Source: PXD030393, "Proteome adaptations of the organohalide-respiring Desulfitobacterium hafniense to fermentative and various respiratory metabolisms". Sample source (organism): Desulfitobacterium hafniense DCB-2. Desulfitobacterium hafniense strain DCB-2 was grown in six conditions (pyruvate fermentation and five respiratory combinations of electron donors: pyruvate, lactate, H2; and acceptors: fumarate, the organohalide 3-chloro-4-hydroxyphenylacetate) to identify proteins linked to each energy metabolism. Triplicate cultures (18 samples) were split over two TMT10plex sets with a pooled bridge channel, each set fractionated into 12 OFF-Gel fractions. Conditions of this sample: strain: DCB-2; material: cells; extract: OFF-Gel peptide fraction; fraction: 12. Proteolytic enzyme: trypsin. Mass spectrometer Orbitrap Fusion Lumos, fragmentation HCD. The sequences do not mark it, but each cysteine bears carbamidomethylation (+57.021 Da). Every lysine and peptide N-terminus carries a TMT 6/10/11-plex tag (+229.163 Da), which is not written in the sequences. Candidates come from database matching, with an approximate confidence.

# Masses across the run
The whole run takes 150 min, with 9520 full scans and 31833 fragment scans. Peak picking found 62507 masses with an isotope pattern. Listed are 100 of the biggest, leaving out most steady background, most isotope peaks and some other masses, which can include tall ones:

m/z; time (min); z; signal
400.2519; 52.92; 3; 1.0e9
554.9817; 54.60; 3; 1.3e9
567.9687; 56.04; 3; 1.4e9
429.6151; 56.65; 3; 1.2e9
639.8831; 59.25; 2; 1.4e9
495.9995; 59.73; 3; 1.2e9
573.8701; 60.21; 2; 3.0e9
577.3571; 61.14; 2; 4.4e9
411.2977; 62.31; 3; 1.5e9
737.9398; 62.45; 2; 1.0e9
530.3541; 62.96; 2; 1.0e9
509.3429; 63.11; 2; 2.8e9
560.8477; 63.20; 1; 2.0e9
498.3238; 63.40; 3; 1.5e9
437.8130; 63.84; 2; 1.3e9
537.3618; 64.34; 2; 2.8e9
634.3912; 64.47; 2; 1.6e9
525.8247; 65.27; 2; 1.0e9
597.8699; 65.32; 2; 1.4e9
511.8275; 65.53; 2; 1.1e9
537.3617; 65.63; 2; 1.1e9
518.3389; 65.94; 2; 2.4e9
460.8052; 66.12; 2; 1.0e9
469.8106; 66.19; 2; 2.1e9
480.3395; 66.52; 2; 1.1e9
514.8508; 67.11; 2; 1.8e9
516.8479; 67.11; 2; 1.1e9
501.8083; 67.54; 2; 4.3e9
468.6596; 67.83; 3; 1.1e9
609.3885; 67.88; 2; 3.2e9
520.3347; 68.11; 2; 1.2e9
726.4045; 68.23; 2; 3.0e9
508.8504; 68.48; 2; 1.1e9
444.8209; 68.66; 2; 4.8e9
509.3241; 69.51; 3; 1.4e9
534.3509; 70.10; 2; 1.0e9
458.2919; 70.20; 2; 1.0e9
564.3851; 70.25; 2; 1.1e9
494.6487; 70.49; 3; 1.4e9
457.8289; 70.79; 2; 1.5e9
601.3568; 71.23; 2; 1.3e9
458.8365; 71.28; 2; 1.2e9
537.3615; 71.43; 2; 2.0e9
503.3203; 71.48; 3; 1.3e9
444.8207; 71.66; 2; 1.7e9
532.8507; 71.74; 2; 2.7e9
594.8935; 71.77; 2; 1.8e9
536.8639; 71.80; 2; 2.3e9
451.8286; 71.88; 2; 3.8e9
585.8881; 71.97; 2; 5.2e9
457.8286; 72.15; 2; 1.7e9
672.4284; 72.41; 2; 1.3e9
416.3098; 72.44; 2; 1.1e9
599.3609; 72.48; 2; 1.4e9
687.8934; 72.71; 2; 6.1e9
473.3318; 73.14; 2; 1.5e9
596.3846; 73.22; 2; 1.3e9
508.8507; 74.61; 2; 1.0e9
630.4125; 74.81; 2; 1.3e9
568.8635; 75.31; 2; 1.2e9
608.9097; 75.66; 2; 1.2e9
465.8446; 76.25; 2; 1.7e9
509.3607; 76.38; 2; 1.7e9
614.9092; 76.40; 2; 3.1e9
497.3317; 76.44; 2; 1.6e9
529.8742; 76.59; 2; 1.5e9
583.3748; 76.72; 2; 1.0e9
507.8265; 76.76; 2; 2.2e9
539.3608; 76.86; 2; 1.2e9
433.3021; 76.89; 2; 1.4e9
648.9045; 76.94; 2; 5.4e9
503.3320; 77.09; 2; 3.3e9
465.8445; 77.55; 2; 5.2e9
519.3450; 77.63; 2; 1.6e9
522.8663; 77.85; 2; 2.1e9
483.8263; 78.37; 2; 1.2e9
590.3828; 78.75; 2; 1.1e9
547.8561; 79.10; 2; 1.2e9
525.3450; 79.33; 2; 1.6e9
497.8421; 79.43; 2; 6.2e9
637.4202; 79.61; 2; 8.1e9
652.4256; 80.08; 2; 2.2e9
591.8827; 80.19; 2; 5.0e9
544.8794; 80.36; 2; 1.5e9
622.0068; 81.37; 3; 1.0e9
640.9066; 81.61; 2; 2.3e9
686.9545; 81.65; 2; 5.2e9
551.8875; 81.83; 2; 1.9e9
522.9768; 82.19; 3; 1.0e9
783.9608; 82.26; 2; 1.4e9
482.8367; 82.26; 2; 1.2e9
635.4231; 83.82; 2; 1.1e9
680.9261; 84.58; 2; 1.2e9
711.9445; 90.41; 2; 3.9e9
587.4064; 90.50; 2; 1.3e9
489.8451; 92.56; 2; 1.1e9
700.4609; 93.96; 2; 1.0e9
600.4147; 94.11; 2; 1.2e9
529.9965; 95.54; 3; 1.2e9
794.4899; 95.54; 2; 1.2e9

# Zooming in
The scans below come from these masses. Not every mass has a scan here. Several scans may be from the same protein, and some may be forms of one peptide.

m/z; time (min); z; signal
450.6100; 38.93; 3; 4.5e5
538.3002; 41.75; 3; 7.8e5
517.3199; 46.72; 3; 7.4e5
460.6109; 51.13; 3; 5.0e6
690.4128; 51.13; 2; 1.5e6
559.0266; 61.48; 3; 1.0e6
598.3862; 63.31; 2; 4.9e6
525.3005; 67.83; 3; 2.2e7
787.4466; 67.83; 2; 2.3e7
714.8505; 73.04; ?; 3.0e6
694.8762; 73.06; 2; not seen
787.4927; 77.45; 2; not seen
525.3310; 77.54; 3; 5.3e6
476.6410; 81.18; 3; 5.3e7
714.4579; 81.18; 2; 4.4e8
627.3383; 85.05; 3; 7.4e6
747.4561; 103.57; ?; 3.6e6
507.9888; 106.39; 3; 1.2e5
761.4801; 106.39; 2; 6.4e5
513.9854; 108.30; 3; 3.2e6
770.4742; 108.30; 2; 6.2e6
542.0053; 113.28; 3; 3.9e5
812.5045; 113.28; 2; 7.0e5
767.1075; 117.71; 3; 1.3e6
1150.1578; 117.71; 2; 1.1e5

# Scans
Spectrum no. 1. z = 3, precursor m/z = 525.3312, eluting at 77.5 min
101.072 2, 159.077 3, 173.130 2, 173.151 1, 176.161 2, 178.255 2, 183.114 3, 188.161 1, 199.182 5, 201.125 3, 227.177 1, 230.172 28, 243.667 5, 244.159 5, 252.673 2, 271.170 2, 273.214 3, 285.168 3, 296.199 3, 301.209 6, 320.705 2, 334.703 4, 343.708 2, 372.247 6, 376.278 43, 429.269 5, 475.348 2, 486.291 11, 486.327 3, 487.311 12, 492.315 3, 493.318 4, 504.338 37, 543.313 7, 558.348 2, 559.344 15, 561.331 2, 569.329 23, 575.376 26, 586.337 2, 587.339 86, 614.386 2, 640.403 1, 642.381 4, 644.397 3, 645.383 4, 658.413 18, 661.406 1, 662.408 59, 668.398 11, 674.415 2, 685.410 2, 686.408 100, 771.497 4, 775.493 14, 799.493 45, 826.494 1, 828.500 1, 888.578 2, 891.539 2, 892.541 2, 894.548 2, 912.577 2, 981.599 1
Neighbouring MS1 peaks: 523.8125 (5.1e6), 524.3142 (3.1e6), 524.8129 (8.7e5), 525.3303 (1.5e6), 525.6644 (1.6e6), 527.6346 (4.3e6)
Likeliest peptide: AAGGTVLISAQK
Conf.: confident, 99%
Peak labels: 376.278 -> y1, 504.338 -> y2, 252.673 -> y2^2+, 575.376 -> y3, 662.408 -> y4, 775.493 -> y5, 888.578 -> y6, 301.209 -> b1, 372.247 -> b2, 429.269 -> b3, 486.291 -> b4, 587.339 -> b5, 686.408 -> b6, 799.493 -> b7, 912.577 -> b8, 486.327 -> y2-18, 487.311 -> y2-17, 244.159 -> y2-17^2+, 558.348 -> y3-17, 644.397 -> y4-18, 645.383 -> y4-17, 569.329 -> b5-18, 668.398 -> b6-18, 981.599 -> b9-18, 273.214 -> a1, 559.344 -> a5, 658.413 -> a6, 771.497 -> a7, 159.077 -> internal GT, 173.130 -> internal TV-28, 183.114 -> internal TV-18, 199.182 -> internal LI-28, 201.125 -> internal TV, 227.177 -> internal LI, 101.072 -> imm. Q, 230.172 -> tag ion

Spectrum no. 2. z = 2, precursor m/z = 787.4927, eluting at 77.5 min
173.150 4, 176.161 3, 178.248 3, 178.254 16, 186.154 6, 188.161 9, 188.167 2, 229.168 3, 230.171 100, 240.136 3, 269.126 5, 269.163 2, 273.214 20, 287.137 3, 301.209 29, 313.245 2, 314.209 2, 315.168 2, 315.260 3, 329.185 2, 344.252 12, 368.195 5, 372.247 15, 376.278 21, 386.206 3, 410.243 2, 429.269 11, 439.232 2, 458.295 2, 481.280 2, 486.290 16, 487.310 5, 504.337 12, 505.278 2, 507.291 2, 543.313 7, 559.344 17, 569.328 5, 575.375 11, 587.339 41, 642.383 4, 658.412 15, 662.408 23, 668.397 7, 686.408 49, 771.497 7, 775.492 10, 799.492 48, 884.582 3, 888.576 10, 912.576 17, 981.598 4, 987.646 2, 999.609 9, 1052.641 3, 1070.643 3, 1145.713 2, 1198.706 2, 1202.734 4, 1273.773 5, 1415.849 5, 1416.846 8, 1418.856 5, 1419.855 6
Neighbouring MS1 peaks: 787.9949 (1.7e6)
The same neutral mass as scan 1, in a different charge state and at about the same time. Shared peaks include scan 1's b7, b8, y1, y2, y3, y4, y5 and y6.
Likeliest peptide: AAGGTVLISAQK
Conf.: confident, 99%
Peak labels: 376.278 -> y1, 504.337 -> y2, 575.375 -> y3, 662.408 -> y4, 775.492 -> y5, 888.576 -> y6, 987.646 -> y7, 1145.713 -> y9, 1202.734 -> y10, 1273.773 -> y11, 301.209 -> b1, 372.247 -> b2, 429.269 -> b3, 486.290 -> b4, 587.339 -> b5, 686.408 -> b6, 799.492 -> b7, 912.576 -> b8, 999.609 -> b9, 1070.643 -> b10, 1198.706 -> b11, 487.310 -> y2-17, 569.328 -> b5-18, 668.397 -> b6-18, 981.598 -> b9-18, 1052.641 -> b10-18, 273.214 -> a1, 344.252 -> a2, 458.295 -> a4, 559.344 -> a5, 658.412 -> a6, 771.497 -> a7, 884.582 -> a8, 269.126 -> internal SAQ-18, 287.137 -> internal SAQ, 314.209 -> internal TVL, 315.168 -> internal GGTV, 230.171 -> tag ion

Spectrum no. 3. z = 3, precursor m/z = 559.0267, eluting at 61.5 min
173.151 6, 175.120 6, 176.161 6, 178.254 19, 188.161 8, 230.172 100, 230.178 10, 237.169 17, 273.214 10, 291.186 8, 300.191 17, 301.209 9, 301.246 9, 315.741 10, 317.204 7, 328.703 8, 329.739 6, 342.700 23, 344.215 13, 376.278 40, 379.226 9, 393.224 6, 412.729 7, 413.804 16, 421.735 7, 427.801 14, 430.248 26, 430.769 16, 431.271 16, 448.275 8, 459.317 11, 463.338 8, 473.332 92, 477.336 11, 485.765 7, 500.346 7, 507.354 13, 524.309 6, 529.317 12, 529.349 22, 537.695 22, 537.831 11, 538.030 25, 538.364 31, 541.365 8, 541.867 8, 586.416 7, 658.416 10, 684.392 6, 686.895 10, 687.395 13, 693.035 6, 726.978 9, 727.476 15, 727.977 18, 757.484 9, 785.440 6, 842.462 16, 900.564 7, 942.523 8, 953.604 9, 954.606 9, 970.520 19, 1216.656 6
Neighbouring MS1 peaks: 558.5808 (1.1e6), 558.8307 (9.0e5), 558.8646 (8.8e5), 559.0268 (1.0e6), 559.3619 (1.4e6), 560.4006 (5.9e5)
Likeliest peptide: AKPVVQAM(ox)K
Conf.: likely, 75%
Alternative assignments: none of these [unlikely, 25%]
Peak labels: 376.278 -> y1, 301.209 -> b1, 329.739 -> b2^2+, 427.801 -> b4^2+, 477.336 -> b5^2+, 541.365 -> b6^2+, 459.317 -> y2-64, 658.416 -> y4-64, 757.484 -> y5-64, 953.604 -> y7-64, 273.214 -> a1, 537.695 -> precursor-64^3+, 230.172 -> tag ion, 538.030 -> precursor-64^3+ M+1, 538.364 -> precursor-64^3+ M+2, 541.867 -> b6^2+ M+1, 954.606 -> y7-64 M+1

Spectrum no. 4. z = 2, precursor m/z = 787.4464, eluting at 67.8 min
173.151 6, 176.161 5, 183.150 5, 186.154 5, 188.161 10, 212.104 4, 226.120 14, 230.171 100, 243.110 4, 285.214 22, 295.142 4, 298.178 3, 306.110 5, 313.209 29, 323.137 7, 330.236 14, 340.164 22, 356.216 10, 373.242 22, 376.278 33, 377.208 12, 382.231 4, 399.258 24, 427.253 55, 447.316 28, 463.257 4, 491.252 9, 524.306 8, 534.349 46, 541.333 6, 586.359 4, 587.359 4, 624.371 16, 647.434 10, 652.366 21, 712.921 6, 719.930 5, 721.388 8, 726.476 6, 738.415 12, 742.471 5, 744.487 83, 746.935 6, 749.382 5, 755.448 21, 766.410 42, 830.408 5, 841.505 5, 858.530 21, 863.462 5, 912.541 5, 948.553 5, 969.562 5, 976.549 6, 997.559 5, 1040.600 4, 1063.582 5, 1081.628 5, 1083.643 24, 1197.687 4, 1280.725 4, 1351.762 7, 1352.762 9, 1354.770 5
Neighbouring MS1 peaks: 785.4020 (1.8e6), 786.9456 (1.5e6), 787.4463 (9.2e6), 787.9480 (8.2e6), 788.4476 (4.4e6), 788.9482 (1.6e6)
Likeliest peptide: M(ox)NPQNPLSAK
Conf.: confident, 99%
Peak labels: 376.278 -> y1, 447.316 -> y2, 534.349 -> y3, 647.434 -> y4, 744.487 -> y5, 858.530 -> y6, 1083.643 -> y8, 1197.687 -> y9, 377.208 -> b1, 491.252 -> b2, 830.408 -> b5, 726.476 -> y5-18, 841.505 -> y6-17, 969.562 -> y7-17, 427.253 -> b2-64, 524.306 -> b3-64, 652.366 -> b4-64, 766.410 -> b5-64, 863.462 -> b6-64, 976.549 -> b7-64, 1063.582 -> b8-64, 463.257 -> a2, 755.448 -> precursor-64^2+, 298.178 -> internal PLS, 340.164 -> internal NPQ, 230.171 -> tag ion

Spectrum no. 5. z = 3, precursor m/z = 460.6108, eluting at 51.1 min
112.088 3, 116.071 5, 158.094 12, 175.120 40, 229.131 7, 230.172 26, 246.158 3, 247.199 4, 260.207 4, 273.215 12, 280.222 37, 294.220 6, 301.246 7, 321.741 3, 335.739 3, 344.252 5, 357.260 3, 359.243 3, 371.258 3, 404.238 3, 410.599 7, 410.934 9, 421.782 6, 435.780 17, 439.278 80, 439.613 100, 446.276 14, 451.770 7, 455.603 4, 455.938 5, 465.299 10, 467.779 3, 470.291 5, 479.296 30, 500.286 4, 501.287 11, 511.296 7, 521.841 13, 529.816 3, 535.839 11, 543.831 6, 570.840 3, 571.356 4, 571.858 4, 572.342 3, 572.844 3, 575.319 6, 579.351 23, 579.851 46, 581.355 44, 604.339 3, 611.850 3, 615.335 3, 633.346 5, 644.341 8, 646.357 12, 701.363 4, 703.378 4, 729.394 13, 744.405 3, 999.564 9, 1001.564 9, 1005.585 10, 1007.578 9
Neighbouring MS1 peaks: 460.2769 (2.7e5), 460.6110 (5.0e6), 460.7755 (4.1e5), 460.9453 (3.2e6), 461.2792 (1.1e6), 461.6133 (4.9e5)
Likeliest peptide: KM(ox)AESLAR
Conf.: probable, 90%
Peak labels: 175.120 -> y1, 246.158 -> y2, 359.243 -> y3, 446.276 -> y4, 575.319 -> y5, 646.357 -> y6, 294.220 -> b1^2+, 467.779 -> b4^2+, 511.296 -> b5^2+, 158.094 -> y1-17, 229.131 -> y2-17, 729.394 -> y7-64, 439.278 -> precursor-64^3+, 112.088 -> imm. R-17, 230.172 -> tag ion, 439.613 -> precursor-64^3+ M+1

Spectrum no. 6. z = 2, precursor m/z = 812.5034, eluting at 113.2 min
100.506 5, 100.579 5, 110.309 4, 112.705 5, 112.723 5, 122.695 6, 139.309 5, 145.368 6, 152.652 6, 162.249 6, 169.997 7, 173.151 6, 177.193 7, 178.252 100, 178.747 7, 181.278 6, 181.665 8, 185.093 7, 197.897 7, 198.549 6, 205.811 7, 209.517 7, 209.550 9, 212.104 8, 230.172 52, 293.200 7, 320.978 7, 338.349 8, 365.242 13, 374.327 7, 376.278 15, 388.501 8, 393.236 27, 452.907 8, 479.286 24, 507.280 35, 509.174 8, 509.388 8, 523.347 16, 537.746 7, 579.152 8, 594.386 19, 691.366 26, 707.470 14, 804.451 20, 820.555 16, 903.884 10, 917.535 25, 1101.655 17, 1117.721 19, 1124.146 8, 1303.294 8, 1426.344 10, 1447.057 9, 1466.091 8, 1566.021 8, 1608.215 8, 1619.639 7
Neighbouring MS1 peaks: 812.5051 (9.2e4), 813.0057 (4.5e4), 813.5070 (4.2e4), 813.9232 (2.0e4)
Likeliest peptide: YNPSIILAFK
Conf.: confident, 99%
Peak labels: 376.278 -> y1, 523.347 -> y2, 594.386 -> y3, 707.470 -> y4, 820.555 -> y5, 1117.721 -> y8, 393.236 -> b1, 507.280 -> b2, 691.366 -> b4, 804.451 -> b5, 917.535 -> b6, 1101.655 -> b8, 365.242 -> a1, 479.286 -> a2, 230.172 -> tag ion

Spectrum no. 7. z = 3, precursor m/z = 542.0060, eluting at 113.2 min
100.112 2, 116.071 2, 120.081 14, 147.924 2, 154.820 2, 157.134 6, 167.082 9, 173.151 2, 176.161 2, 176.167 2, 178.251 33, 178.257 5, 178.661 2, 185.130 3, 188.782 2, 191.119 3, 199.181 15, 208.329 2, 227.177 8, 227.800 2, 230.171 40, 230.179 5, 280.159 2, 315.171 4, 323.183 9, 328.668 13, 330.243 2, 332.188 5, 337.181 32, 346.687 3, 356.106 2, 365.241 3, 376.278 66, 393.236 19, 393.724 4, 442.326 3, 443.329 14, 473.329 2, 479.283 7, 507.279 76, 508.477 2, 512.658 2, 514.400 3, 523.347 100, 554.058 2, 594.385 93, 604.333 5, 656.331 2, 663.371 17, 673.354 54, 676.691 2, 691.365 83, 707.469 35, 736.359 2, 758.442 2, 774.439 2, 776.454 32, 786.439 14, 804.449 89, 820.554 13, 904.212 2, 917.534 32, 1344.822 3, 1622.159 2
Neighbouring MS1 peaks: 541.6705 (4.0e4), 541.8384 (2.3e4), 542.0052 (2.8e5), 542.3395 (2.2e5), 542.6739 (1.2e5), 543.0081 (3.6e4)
The same neutral mass as scan 6, at another charge and at about the same time. Recurring here: that scan's b4, b5, b6, y1, y2, y3, y4 and y5.
Likeliest peptide: YNPSIILAFK
Conf.: confident, 99%
Peak labels: 376.278 -> y1, 523.347 -> y2, 594.385 -> y3, 707.469 -> y4, 820.554 -> y5, 393.236 -> b1, 507.279 -> b2, 604.333 -> b3, 691.365 -> b4, 804.449 -> b5, 917.534 -> b6, 673.354 -> b4-18, 786.439 -> b5-18, 365.241 -> a1, 479.283 -> a2, 663.371 -> a4, 776.454 -> a5, 157.134 -> internal LA-28, 185.130 -> internal LA, 199.181 -> internal II-28, 227.177 -> internal II, 120.081 -> imm. F, 230.171 -> tag ion

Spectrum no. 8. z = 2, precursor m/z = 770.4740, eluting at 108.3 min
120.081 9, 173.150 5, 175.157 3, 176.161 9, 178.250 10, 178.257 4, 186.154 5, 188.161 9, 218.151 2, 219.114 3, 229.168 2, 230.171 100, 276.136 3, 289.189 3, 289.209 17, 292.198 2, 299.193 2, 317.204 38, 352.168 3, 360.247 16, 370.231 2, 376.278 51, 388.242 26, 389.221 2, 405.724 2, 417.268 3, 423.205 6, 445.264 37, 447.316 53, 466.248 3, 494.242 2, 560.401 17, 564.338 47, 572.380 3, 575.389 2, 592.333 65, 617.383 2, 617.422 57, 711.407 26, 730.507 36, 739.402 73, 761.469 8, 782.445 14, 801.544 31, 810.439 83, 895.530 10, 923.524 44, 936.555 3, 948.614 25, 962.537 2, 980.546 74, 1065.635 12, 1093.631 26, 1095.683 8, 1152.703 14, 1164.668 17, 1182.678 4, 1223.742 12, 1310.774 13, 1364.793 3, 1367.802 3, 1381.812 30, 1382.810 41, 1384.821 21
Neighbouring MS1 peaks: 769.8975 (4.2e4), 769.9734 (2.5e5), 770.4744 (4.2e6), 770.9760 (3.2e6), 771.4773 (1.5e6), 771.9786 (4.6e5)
Likeliest peptide: SAGFFALGIAK
Conf.: confident, 99%
Peak labels: 376.278 -> y1, 447.316 -> y2, 560.401 -> y3, 617.422 -> y4, 730.507 -> y5, 801.544 -> y6, 948.614 -> y7, 1095.683 -> y8, 1152.703 -> y9, 1223.742 -> y10, 317.204 -> b1, 388.242 -> b2, 445.264 -> b3, 592.333 -> b4, 739.402 -> b5, 810.439 -> b6, 923.524 -> b7, 980.546 -> b8, 1093.631 -> b9, 1164.668 -> b10, 370.231 -> b2-18, 962.537 -> b8-18, 289.209 -> a1, 360.247 -> a2, 417.268 -> a3, 564.338 -> a4, 711.407 -> a5, 782.445 -> a6, 895.530 -> a7, 1065.635 -> a9, 761.469 -> precursor-18^2+, 219.114 -> internal FA, 276.136 -> internal AGF, 352.168 -> internal GFF, 389.221 -> internal FALG, 423.205 -> internal AGFF, 120.081 -> imm. F, 230.171 -> tag ion

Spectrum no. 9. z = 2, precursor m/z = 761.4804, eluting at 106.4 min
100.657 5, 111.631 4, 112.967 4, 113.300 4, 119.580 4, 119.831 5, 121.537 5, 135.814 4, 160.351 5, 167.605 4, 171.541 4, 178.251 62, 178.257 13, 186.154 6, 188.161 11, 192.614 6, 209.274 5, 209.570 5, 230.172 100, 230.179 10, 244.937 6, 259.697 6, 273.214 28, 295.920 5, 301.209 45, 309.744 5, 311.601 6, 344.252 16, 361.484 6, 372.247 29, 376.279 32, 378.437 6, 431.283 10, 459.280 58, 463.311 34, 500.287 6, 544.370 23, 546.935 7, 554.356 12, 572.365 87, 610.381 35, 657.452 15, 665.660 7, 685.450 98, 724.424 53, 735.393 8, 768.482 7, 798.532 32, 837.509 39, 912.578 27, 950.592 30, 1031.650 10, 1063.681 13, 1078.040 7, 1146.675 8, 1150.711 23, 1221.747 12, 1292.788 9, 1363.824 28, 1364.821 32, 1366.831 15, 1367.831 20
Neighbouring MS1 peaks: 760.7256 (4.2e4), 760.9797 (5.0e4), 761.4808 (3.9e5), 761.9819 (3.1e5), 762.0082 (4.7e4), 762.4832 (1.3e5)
Likeliest peptide: AASLLINFSK
Conf.: confident, 99%
Peak labels: 376.279 -> y1, 463.311 -> y2, 610.381 -> y3, 724.424 -> y4, 837.509 -> y5, 950.592 -> y6, 1063.681 -> y7, 1150.711 -> y8, 1221.747 -> y9, 301.209 -> b1, 372.247 -> b2, 459.280 -> b3, 572.365 -> b4, 685.450 -> b5, 798.532 -> b6, 912.578 -> b7, 1146.675 -> b9, 554.356 -> b4-18, 273.214 -> a1, 344.252 -> a2, 431.283 -> a3, 544.370 -> a4, 657.452 -> a5, 230.172 -> tag ion

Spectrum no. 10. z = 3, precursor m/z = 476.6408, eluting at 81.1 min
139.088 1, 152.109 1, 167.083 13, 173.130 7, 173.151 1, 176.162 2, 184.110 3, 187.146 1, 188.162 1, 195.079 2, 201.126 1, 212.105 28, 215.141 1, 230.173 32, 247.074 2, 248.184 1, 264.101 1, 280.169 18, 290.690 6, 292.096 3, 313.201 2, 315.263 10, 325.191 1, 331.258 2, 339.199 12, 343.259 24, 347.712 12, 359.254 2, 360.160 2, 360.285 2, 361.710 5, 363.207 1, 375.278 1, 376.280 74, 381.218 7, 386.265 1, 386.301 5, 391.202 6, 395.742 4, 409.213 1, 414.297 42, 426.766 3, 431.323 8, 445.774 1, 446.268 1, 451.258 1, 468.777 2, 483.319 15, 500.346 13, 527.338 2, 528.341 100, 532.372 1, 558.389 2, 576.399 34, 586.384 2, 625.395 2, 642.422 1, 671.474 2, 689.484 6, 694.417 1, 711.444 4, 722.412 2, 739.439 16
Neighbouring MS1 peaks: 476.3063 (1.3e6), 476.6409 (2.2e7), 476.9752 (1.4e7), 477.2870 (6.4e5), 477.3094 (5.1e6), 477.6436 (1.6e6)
Likeliest peptide: LANPNLTVK
Conf.: confident, 99%
Peak labels: 376.280 -> y1, 576.399 -> y3, 689.484 -> y4, 343.259 -> b1, 414.297 -> b2, 528.341 -> b3, 625.395 -> b4, 739.439 -> b5, 359.254 -> y1-17, 558.389 -> y3-18, 671.474 -> y4-18, 722.412 -> b5-17, 315.263 -> a1, 386.301 -> a2, 500.346 -> a3, 711.444 -> a5, 173.130 -> internal TV-28, 184.110 -> internal NP-28, 187.146 -> internal LT-28, 201.126 -> internal TV, 212.105 -> internal NP, 215.141 -> internal LT, 325.191 -> internal PNL, 230.173 -> tag ion

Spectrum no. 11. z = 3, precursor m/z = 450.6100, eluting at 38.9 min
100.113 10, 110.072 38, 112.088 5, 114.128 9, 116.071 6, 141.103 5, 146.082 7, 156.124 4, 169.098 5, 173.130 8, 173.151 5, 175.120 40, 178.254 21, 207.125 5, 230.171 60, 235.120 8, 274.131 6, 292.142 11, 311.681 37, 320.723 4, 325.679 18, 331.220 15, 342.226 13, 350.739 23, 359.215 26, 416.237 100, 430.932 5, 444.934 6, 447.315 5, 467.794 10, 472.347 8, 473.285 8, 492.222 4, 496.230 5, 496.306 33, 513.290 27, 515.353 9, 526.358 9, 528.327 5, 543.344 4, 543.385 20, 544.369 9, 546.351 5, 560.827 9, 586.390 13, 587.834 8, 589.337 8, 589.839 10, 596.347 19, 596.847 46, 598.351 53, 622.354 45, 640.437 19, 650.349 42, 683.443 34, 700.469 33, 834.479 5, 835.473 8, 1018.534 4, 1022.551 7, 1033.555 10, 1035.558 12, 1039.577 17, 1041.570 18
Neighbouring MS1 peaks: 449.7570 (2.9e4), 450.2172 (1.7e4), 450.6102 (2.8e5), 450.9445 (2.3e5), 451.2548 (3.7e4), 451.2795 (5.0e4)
Likeliest peptide: EGPHPAKR
Conf.: confident, 99%
Peak labels: 175.120 -> y1, 700.469 -> y4, 350.739 -> y4^2+, 467.794 -> y6^2+, 496.306 -> y7^2+, 359.215 -> b1, 416.237 -> b2, 513.290 -> b3, 650.349 -> b4, 325.679 -> b4^2+, 515.353 -> y2-17, 586.390 -> y3-17, 683.443 -> y4-17, 342.226 -> y4-17^2+, 331.220 -> a1, 622.354 -> a4, 444.934 -> precursor-17^3+, 141.103 -> internal PA-28, 169.098 -> internal PA, 207.125 -> internal PH-28, 235.120 -> internal PH, 292.142 -> internal GPH, 526.358 -> internal PAK, 110.072 -> imm. H, 112.088 -> imm. R-17, 230.171 -> tag ion

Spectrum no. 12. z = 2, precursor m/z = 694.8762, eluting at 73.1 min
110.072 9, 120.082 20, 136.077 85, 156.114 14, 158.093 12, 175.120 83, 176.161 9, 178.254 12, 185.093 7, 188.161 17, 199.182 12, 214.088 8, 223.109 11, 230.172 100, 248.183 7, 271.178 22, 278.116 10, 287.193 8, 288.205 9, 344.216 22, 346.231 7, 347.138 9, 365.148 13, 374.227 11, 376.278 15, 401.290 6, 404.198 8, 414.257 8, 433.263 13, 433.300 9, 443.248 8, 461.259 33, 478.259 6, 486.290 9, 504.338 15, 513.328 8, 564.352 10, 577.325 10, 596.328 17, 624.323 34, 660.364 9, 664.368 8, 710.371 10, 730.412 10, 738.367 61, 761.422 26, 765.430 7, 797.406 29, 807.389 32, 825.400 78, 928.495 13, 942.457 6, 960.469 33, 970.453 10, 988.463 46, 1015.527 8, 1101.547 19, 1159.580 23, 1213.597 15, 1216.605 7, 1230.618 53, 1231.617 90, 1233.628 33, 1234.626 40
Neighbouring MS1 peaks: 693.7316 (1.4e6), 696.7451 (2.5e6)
Likeliest peptide: GSSYNSYLIR
Conf.: confident, 99%
Peak labels: 175.120 -> y1, 288.205 -> y2, 401.290 -> y3, 564.352 -> y4, 765.430 -> y6, 928.495 -> y7, 1015.527 -> y8, 287.193 -> b1, 374.227 -> b2, 461.259 -> b3, 624.323 -> b4, 738.367 -> b5, 825.400 -> b6, 988.463 -> b7, 1101.547 -> b8, 158.093 -> y1-17, 271.178 -> y2-17, 443.248 -> b3-18, 807.389 -> b6-18, 970.453 -> b7-18, 346.231 -> a2, 433.263 -> a3, 596.328 -> a4, 710.371 -> a5, 797.406 -> a6, 960.469 -> a7, 278.116 -> internal YN, 347.138 -> internal SYN-18, 365.148 -> internal SYN, 136.077 -> imm. Y, 230.172 -> tag ion

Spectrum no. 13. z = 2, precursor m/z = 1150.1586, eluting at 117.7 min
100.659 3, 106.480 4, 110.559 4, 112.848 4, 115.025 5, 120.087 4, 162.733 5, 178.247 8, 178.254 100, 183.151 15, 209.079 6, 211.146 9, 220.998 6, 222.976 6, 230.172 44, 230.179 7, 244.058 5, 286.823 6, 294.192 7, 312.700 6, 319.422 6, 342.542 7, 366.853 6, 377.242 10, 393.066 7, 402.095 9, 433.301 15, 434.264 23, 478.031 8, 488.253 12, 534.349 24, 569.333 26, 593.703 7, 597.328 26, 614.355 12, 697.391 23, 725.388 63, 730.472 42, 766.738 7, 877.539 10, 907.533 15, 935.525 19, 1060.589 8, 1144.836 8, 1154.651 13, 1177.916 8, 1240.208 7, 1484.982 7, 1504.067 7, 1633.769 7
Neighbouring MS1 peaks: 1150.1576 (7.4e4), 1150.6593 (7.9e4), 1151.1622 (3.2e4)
Likeliest peptide: FGYQPIPIYNFPVTGK
Conf.: confident, 99%
Peak labels: 433.301 -> y2, 534.349 -> y3, 730.472 -> y5, 877.539 -> y6, 1154.651 -> y8, 377.242 -> b1, 434.264 -> b2, 597.328 -> b3, 725.388 -> b4, 935.525 -> b6, 569.333 -> a3, 697.391 -> a4, 907.533 -> a6, 488.253 -> internal PIYN, 230.172 -> tag ion

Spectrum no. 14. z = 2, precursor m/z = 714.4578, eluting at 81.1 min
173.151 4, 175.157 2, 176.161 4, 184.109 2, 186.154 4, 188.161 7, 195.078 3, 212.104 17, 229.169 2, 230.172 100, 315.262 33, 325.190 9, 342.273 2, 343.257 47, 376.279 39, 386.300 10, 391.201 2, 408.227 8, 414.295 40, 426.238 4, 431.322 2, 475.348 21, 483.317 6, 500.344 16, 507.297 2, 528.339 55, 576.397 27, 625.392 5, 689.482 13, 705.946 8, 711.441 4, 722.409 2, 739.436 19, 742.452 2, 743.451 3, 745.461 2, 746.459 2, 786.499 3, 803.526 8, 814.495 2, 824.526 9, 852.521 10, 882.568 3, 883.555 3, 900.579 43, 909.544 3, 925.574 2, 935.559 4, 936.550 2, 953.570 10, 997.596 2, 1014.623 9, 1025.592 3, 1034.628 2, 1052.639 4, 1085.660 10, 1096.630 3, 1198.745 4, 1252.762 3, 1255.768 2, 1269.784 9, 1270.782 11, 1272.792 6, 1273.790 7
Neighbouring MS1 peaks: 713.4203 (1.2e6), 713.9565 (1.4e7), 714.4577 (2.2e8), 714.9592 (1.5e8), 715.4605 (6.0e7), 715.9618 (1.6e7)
The same neutral mass as scan 10, at another charge and at about the same time. Recurring here: scan 10's b1, b2, b3, b4, b5, y1, y3 and y4.
Likeliest peptide: LANPNLTVK
Conf.: confident, 99%
Peak labels: 376.279 -> y1, 475.348 -> y2, 576.397 -> y3, 689.482 -> y4, 803.526 -> y5, 900.579 -> y6, 1014.623 -> y7, 1085.660 -> y8, 343.257 -> b1, 414.295 -> b2, 528.339 -> b3, 625.392 -> b4, 739.436 -> b5, 852.521 -> b6, 953.570 -> b7, 1052.639 -> b8, 786.499 -> y5-17, 882.568 -> y6-18, 883.555 -> y6-17, 997.596 -> y7-17, 722.409 -> b5-17, 935.559 -> b7-18, 936.550 -> b7-17, 1034.628 -> b8-18, 315.262 -> a1, 386.300 -> a2, 500.344 -> a3, 711.441 -> a5, 824.526 -> a6, 925.574 -> a7, 705.946 -> precursor-17^2+, 184.109 -> internal NP-28, 212.104 -> internal NP, 325.190 -> internal PNL, 426.238 -> internal PNLT, 230.172 -> tag ion

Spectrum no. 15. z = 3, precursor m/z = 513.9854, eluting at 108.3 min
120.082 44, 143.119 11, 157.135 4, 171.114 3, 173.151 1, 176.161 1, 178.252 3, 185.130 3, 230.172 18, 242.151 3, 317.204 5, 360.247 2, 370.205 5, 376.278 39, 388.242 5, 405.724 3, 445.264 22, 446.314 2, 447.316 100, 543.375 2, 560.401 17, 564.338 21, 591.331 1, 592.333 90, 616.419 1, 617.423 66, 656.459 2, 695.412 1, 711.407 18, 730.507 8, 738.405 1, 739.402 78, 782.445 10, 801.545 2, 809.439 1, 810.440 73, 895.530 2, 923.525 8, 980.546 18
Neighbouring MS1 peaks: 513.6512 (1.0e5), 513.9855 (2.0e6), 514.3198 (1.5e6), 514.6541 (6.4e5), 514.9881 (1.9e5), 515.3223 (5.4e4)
Same neutral mass as scan 8, in a different charge state and at about the same time. Recurring here: scan 8's b7, b8, y1, y2, y3, y4, y5 and y6.
Likeliest peptide: SAGFFALGIAK
Conf.: confident, 99%
Peak labels: 376.278 -> y1, 447.316 -> y2, 560.401 -> y3, 617.423 -> y4, 730.507 -> y5, 801.545 -> y6, 317.204 -> b1, 388.242 -> b2, 445.264 -> b3, 592.333 -> b4, 739.402 -> b5, 810.440 -> b6, 923.525 -> b7, 980.546 -> b8, 543.375 -> y3-17, 360.247 -> a2, 564.338 -> a4, 711.407 -> a5, 782.445 -> a6, 895.530 -> a7, 143.119 -> internal LG-28, 157.135 -> internal AL-28, 171.114 -> internal LG, 185.130 -> internal AL, 242.151 -> internal ALG, 120.082 -> imm. F, 230.172 -> tag ion

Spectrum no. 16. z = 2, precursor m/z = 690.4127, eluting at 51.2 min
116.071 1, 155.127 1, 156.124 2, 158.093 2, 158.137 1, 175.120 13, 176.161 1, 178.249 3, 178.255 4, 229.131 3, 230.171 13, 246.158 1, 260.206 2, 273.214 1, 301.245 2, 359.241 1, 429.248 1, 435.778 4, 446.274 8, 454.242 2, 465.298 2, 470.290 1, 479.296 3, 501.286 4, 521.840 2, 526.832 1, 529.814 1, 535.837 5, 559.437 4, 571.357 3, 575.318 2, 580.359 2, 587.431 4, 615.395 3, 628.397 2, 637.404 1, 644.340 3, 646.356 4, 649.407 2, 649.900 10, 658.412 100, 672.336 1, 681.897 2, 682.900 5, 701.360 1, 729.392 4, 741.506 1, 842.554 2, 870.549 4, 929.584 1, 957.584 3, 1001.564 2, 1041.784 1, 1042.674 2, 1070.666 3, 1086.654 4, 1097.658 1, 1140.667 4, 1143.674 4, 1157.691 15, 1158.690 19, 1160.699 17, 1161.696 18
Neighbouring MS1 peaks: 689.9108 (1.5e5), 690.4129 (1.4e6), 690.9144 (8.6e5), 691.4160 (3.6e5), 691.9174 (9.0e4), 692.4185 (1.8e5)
The same neutral mass as scan 5, at another charge and at about the same time. Shared peaks include scan 5's y1, y2, y3, y4, y5 and y6.
Likeliest peptide: KM(ox)AESLAR
Conf.: probable, 90%
Peak labels: 175.120 -> y1, 246.158 -> y2, 359.241 -> y3, 446.274 -> y4, 575.318 -> y5, 646.356 -> y6, 587.431 -> b1, 158.093 -> y1-17, 229.131 -> y2-17, 429.248 -> y4-17, 729.392 -> y7-64, 741.506 -> b3-64, 870.549 -> b4-64, 957.584 -> b5-64, 1070.666 -> b6-64, 559.437 -> a1, 658.412 -> precursor-64^2+, 681.897 -> precursor-17^2+, 230.171 -> tag ion

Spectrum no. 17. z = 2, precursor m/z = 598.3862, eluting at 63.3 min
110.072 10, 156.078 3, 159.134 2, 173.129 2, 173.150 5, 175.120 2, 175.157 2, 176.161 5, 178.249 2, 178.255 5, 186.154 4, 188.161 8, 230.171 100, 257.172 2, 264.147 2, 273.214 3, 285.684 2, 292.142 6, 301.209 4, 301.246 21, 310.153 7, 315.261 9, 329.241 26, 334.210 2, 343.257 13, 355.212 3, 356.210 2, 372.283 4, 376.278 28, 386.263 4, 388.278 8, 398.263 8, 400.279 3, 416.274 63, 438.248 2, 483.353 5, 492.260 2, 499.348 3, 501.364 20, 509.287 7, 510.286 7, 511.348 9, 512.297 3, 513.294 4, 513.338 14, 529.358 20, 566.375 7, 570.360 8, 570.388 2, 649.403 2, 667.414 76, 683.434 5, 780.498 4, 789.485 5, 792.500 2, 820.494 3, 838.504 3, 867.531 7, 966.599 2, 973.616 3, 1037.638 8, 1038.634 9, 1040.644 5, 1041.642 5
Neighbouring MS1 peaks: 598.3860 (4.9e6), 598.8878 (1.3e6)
Likeliest peptide: VSIPGHK
Conf.: confident, 99%
Peak labels: 376.278 -> y1, 513.338 -> y2, 570.360 -> y3, 667.414 -> y4, 334.210 -> y4^2+, 780.498 -> y5, 867.531 -> y6, 329.241 -> b1, 416.274 -> b2, 529.358 -> b3, 683.434 -> b5, 820.494 -> b6, 649.403 -> y4-18, 398.263 -> b2-18, 511.348 -> b3-18, 301.246 -> a1, 388.278 -> a2, 501.364 -> a3, 792.500 -> a6, 292.142 -> internal PGH, 110.072 -> imm. H, 230.171 -> tag ion

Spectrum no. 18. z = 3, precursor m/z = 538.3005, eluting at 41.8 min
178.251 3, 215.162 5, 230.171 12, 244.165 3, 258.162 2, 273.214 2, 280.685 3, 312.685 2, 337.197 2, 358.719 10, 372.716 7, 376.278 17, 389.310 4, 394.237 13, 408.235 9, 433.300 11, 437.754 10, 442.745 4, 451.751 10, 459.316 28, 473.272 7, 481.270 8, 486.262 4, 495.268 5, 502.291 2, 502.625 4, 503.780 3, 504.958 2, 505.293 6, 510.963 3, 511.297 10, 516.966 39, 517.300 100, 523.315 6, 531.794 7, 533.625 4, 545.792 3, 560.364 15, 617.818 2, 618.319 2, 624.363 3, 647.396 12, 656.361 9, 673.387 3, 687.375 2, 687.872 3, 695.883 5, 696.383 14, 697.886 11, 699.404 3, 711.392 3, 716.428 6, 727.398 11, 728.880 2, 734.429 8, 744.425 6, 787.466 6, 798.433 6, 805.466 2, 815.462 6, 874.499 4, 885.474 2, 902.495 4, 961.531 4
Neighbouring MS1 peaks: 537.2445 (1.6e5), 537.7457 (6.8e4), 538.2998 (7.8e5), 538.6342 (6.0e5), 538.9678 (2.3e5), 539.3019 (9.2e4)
Likeliest peptide: RETGAASSTM(ox)K
Conf.: confident, 99%
Peak labels: 376.278 -> y1, 523.315 -> y2, 624.363 -> y3, 312.685 -> y3^2+, 711.392 -> y4, 798.433 -> y5, 258.162 -> b2^2+, 673.387 -> b4, 337.197 -> b4^2+, 744.425 -> b5, 372.716 -> b5^2+, 815.462 -> b6, 408.235 -> b6^2+, 902.495 -> b7, 451.751 -> b7^2+, 495.268 -> b8^2+, 545.792 -> b9^2+, 459.316 -> y2-64, 560.364 -> y3-64, 280.685 -> y3-64^2+, 647.396 -> y4-64, 734.429 -> y5-64, 805.466 -> y6-64, 656.361 -> b4-17, 727.398 -> b5-17, 885.474 -> b7-17, 442.745 -> b7-18^2+, 486.262 -> b8-18^2+, 716.428 -> a5, 787.466 -> a6, 874.499 -> a7, 516.966 -> precursor-64^3+, 230.171 -> tag ion

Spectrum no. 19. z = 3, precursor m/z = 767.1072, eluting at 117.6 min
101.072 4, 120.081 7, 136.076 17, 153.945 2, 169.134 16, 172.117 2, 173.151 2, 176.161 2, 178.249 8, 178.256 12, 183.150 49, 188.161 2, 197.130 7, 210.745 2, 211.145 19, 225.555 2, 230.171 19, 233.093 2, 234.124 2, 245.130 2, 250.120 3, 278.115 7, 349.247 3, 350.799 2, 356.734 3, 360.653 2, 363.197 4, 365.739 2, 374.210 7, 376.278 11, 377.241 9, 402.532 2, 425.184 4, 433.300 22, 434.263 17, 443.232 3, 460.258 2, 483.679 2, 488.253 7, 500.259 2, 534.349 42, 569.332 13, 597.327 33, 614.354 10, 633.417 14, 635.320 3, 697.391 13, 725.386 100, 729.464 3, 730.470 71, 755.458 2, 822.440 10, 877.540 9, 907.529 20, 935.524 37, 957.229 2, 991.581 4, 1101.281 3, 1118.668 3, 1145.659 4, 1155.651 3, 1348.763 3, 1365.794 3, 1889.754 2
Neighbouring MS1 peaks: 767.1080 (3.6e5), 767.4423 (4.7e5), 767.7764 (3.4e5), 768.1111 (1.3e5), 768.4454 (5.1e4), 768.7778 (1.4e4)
The same neutral mass as scan 13, at another charge and at about the same time. Recurring here: that scan's b2, b3, b4, b6, y2, y3, y5 and y6.
Likeliest peptide: FGYQPIPIYNFPVTGK
Conf.: confident, 99%
Peak labels: 376.278 -> y1, 433.300 -> y2, 534.349 -> y3, 633.417 -> y4, 730.470 -> y5, 365.739 -> y5^2+, 877.540 -> y6, 991.581 -> y7, 377.241 -> b1, 434.263 -> b2, 597.327 -> b3, 725.386 -> b4, 822.440 -> b5, 935.524 -> b6, 1145.659 -> b8, 356.734 -> y5-18^2+, 349.247 -> a1, 569.332 -> a3, 697.391 -> a4, 907.529 -> a6, 169.134 -> internal PV-28, 183.150 -> internal PI-28, 197.130 -> internal PV, 211.145 -> internal PI, 245.130 -> internal FP, 250.120 -> internal YN-28, 278.115 -> internal YN, 374.210 -> internal PIY, 425.184 -> internal YNF, 488.253 -> internal PIYN, 635.320 -> internal PIYNF, 101.072 -> imm. Q, 120.081 -> imm. F, 136.076 -> imm. Y, 230.171 -> tag ion

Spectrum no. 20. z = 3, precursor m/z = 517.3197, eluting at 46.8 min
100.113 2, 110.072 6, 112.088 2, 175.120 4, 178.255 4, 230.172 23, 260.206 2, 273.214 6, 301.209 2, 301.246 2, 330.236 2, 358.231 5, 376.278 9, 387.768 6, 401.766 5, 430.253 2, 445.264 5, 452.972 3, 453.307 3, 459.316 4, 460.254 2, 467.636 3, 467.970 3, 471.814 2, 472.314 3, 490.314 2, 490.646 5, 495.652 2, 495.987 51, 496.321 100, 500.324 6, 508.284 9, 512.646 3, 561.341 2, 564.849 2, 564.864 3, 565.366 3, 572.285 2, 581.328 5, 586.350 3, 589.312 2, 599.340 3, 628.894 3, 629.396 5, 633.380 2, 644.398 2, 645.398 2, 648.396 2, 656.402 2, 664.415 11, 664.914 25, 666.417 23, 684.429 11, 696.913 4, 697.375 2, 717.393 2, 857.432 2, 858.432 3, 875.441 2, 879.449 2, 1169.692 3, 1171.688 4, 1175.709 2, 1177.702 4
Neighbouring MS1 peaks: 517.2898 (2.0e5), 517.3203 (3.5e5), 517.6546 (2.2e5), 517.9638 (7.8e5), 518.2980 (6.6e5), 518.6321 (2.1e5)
Likeliest peptide: QSKPQM(ox)K
Conf.: probable, 90%
Peak labels: 376.278 -> y1, 358.231 -> b1, 445.264 -> b2, 401.766 -> b3^2+, 459.316 -> y2-64, 684.429 -> y4-64, 1175.709 -> y6-17, 330.236 -> a1, 495.987 -> precursor-64^3+, 230.172 -> tag ion

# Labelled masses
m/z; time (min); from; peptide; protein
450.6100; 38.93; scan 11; EGPHPAKR; rsmH
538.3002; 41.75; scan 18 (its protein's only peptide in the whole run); RETGAASSTM(ox)K; Uncharacterized protein (B8FYU0) (rests on one peptide)
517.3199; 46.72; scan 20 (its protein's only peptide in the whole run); QSKPQM(ox)K; Stage 0 sporulation protein A homolog (B8FU13) (rests on one peptide)
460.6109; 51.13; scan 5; KM(ox)AESLAR; Beta-lactamase domain protein (B8G130)
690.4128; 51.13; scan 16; KM(ox)AESLAR; Beta-lactamase domain protein (B8G130)
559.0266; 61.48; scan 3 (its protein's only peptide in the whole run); AKPVVQAM(ox)K (uncertain); folD1, if the peptide is right (rests on one peptide)
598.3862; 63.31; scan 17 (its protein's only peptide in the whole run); VSIPGHK; Cell envelope-related transcriptional attenuator (B8FTL7) (rests on one peptide)
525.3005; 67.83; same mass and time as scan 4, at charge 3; M(ox)NPQNPLSAK; rsmH
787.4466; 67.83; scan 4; M(ox)NPQNPLSAK; rsmH
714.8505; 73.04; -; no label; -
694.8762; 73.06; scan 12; GSSYNSYLIR; Beta-lactamase domain protein (B8G130)
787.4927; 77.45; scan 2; AAGGTVLISAQK; Signal transduction histidine kinase, LytS (B8FU66)
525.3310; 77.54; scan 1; AAGGTVLISAQK; Signal transduction histidine kinase, LytS (B8FU66)
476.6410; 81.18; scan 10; LANPNLTVK; Beta-lactamase domain protein (B8G130)
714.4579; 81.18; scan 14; LANPNLTVK; Beta-lactamase domain protein (B8G130)
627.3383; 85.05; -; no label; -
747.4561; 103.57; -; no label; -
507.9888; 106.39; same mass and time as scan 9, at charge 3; AASLLINFSK; Signal transduction histidine kinase, LytS (B8FU66)
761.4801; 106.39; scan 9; AASLLINFSK; Signal transduction histidine kinase, LytS (B8FU66)
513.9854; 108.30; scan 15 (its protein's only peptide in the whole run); SAGFFALGIAK; menD (rests on one peptide)
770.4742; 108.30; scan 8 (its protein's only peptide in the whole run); SAGFFALGIAK; menD (rests on one peptide)
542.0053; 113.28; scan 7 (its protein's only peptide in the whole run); YNPSIILAFK; Transcriptional regulator, XRE family (B8FY58) (rests on one peptide)
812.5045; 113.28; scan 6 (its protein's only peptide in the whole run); YNPSIILAFK; Transcriptional regulator, XRE family (B8FY58) (rests on one peptide)
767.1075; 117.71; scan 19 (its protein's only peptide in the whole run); FGYQPIPIYNFPVTGK; Uroporphyrinogen decarboxylase (URO-D) domain-containing protein (B8FQP8) (rests on one peptide)
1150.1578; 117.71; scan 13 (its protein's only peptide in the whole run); FGYQPIPIYNFPVTGK; Uroporphyrinogen decarboxylase (URO-D) domain-containing protein (B8FQP8) (rests on one peptide)

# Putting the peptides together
- Scans 1, 2 and 9: 2 peptides of Signal transduction histidine kinase, LytS (Dhaf_2452, B8FU66). These scans cover residues 241-250 and 325-336 of its 408 residues.
- Scans 4 and 11: 2 peptides of Ribosomal RNA small subunit methyltransferase H (rsmH, B8FT64). These scans cover residues 127-136 and 197-204 of its 310 residues.
- Scans 5, 10, 12, 14 and 16: 3 peptides of Beta-lactamase domain protein (Dhaf_1187, B8G130). These scans cover residues 32-41, 265-272 and 276-284 of its 396 residues.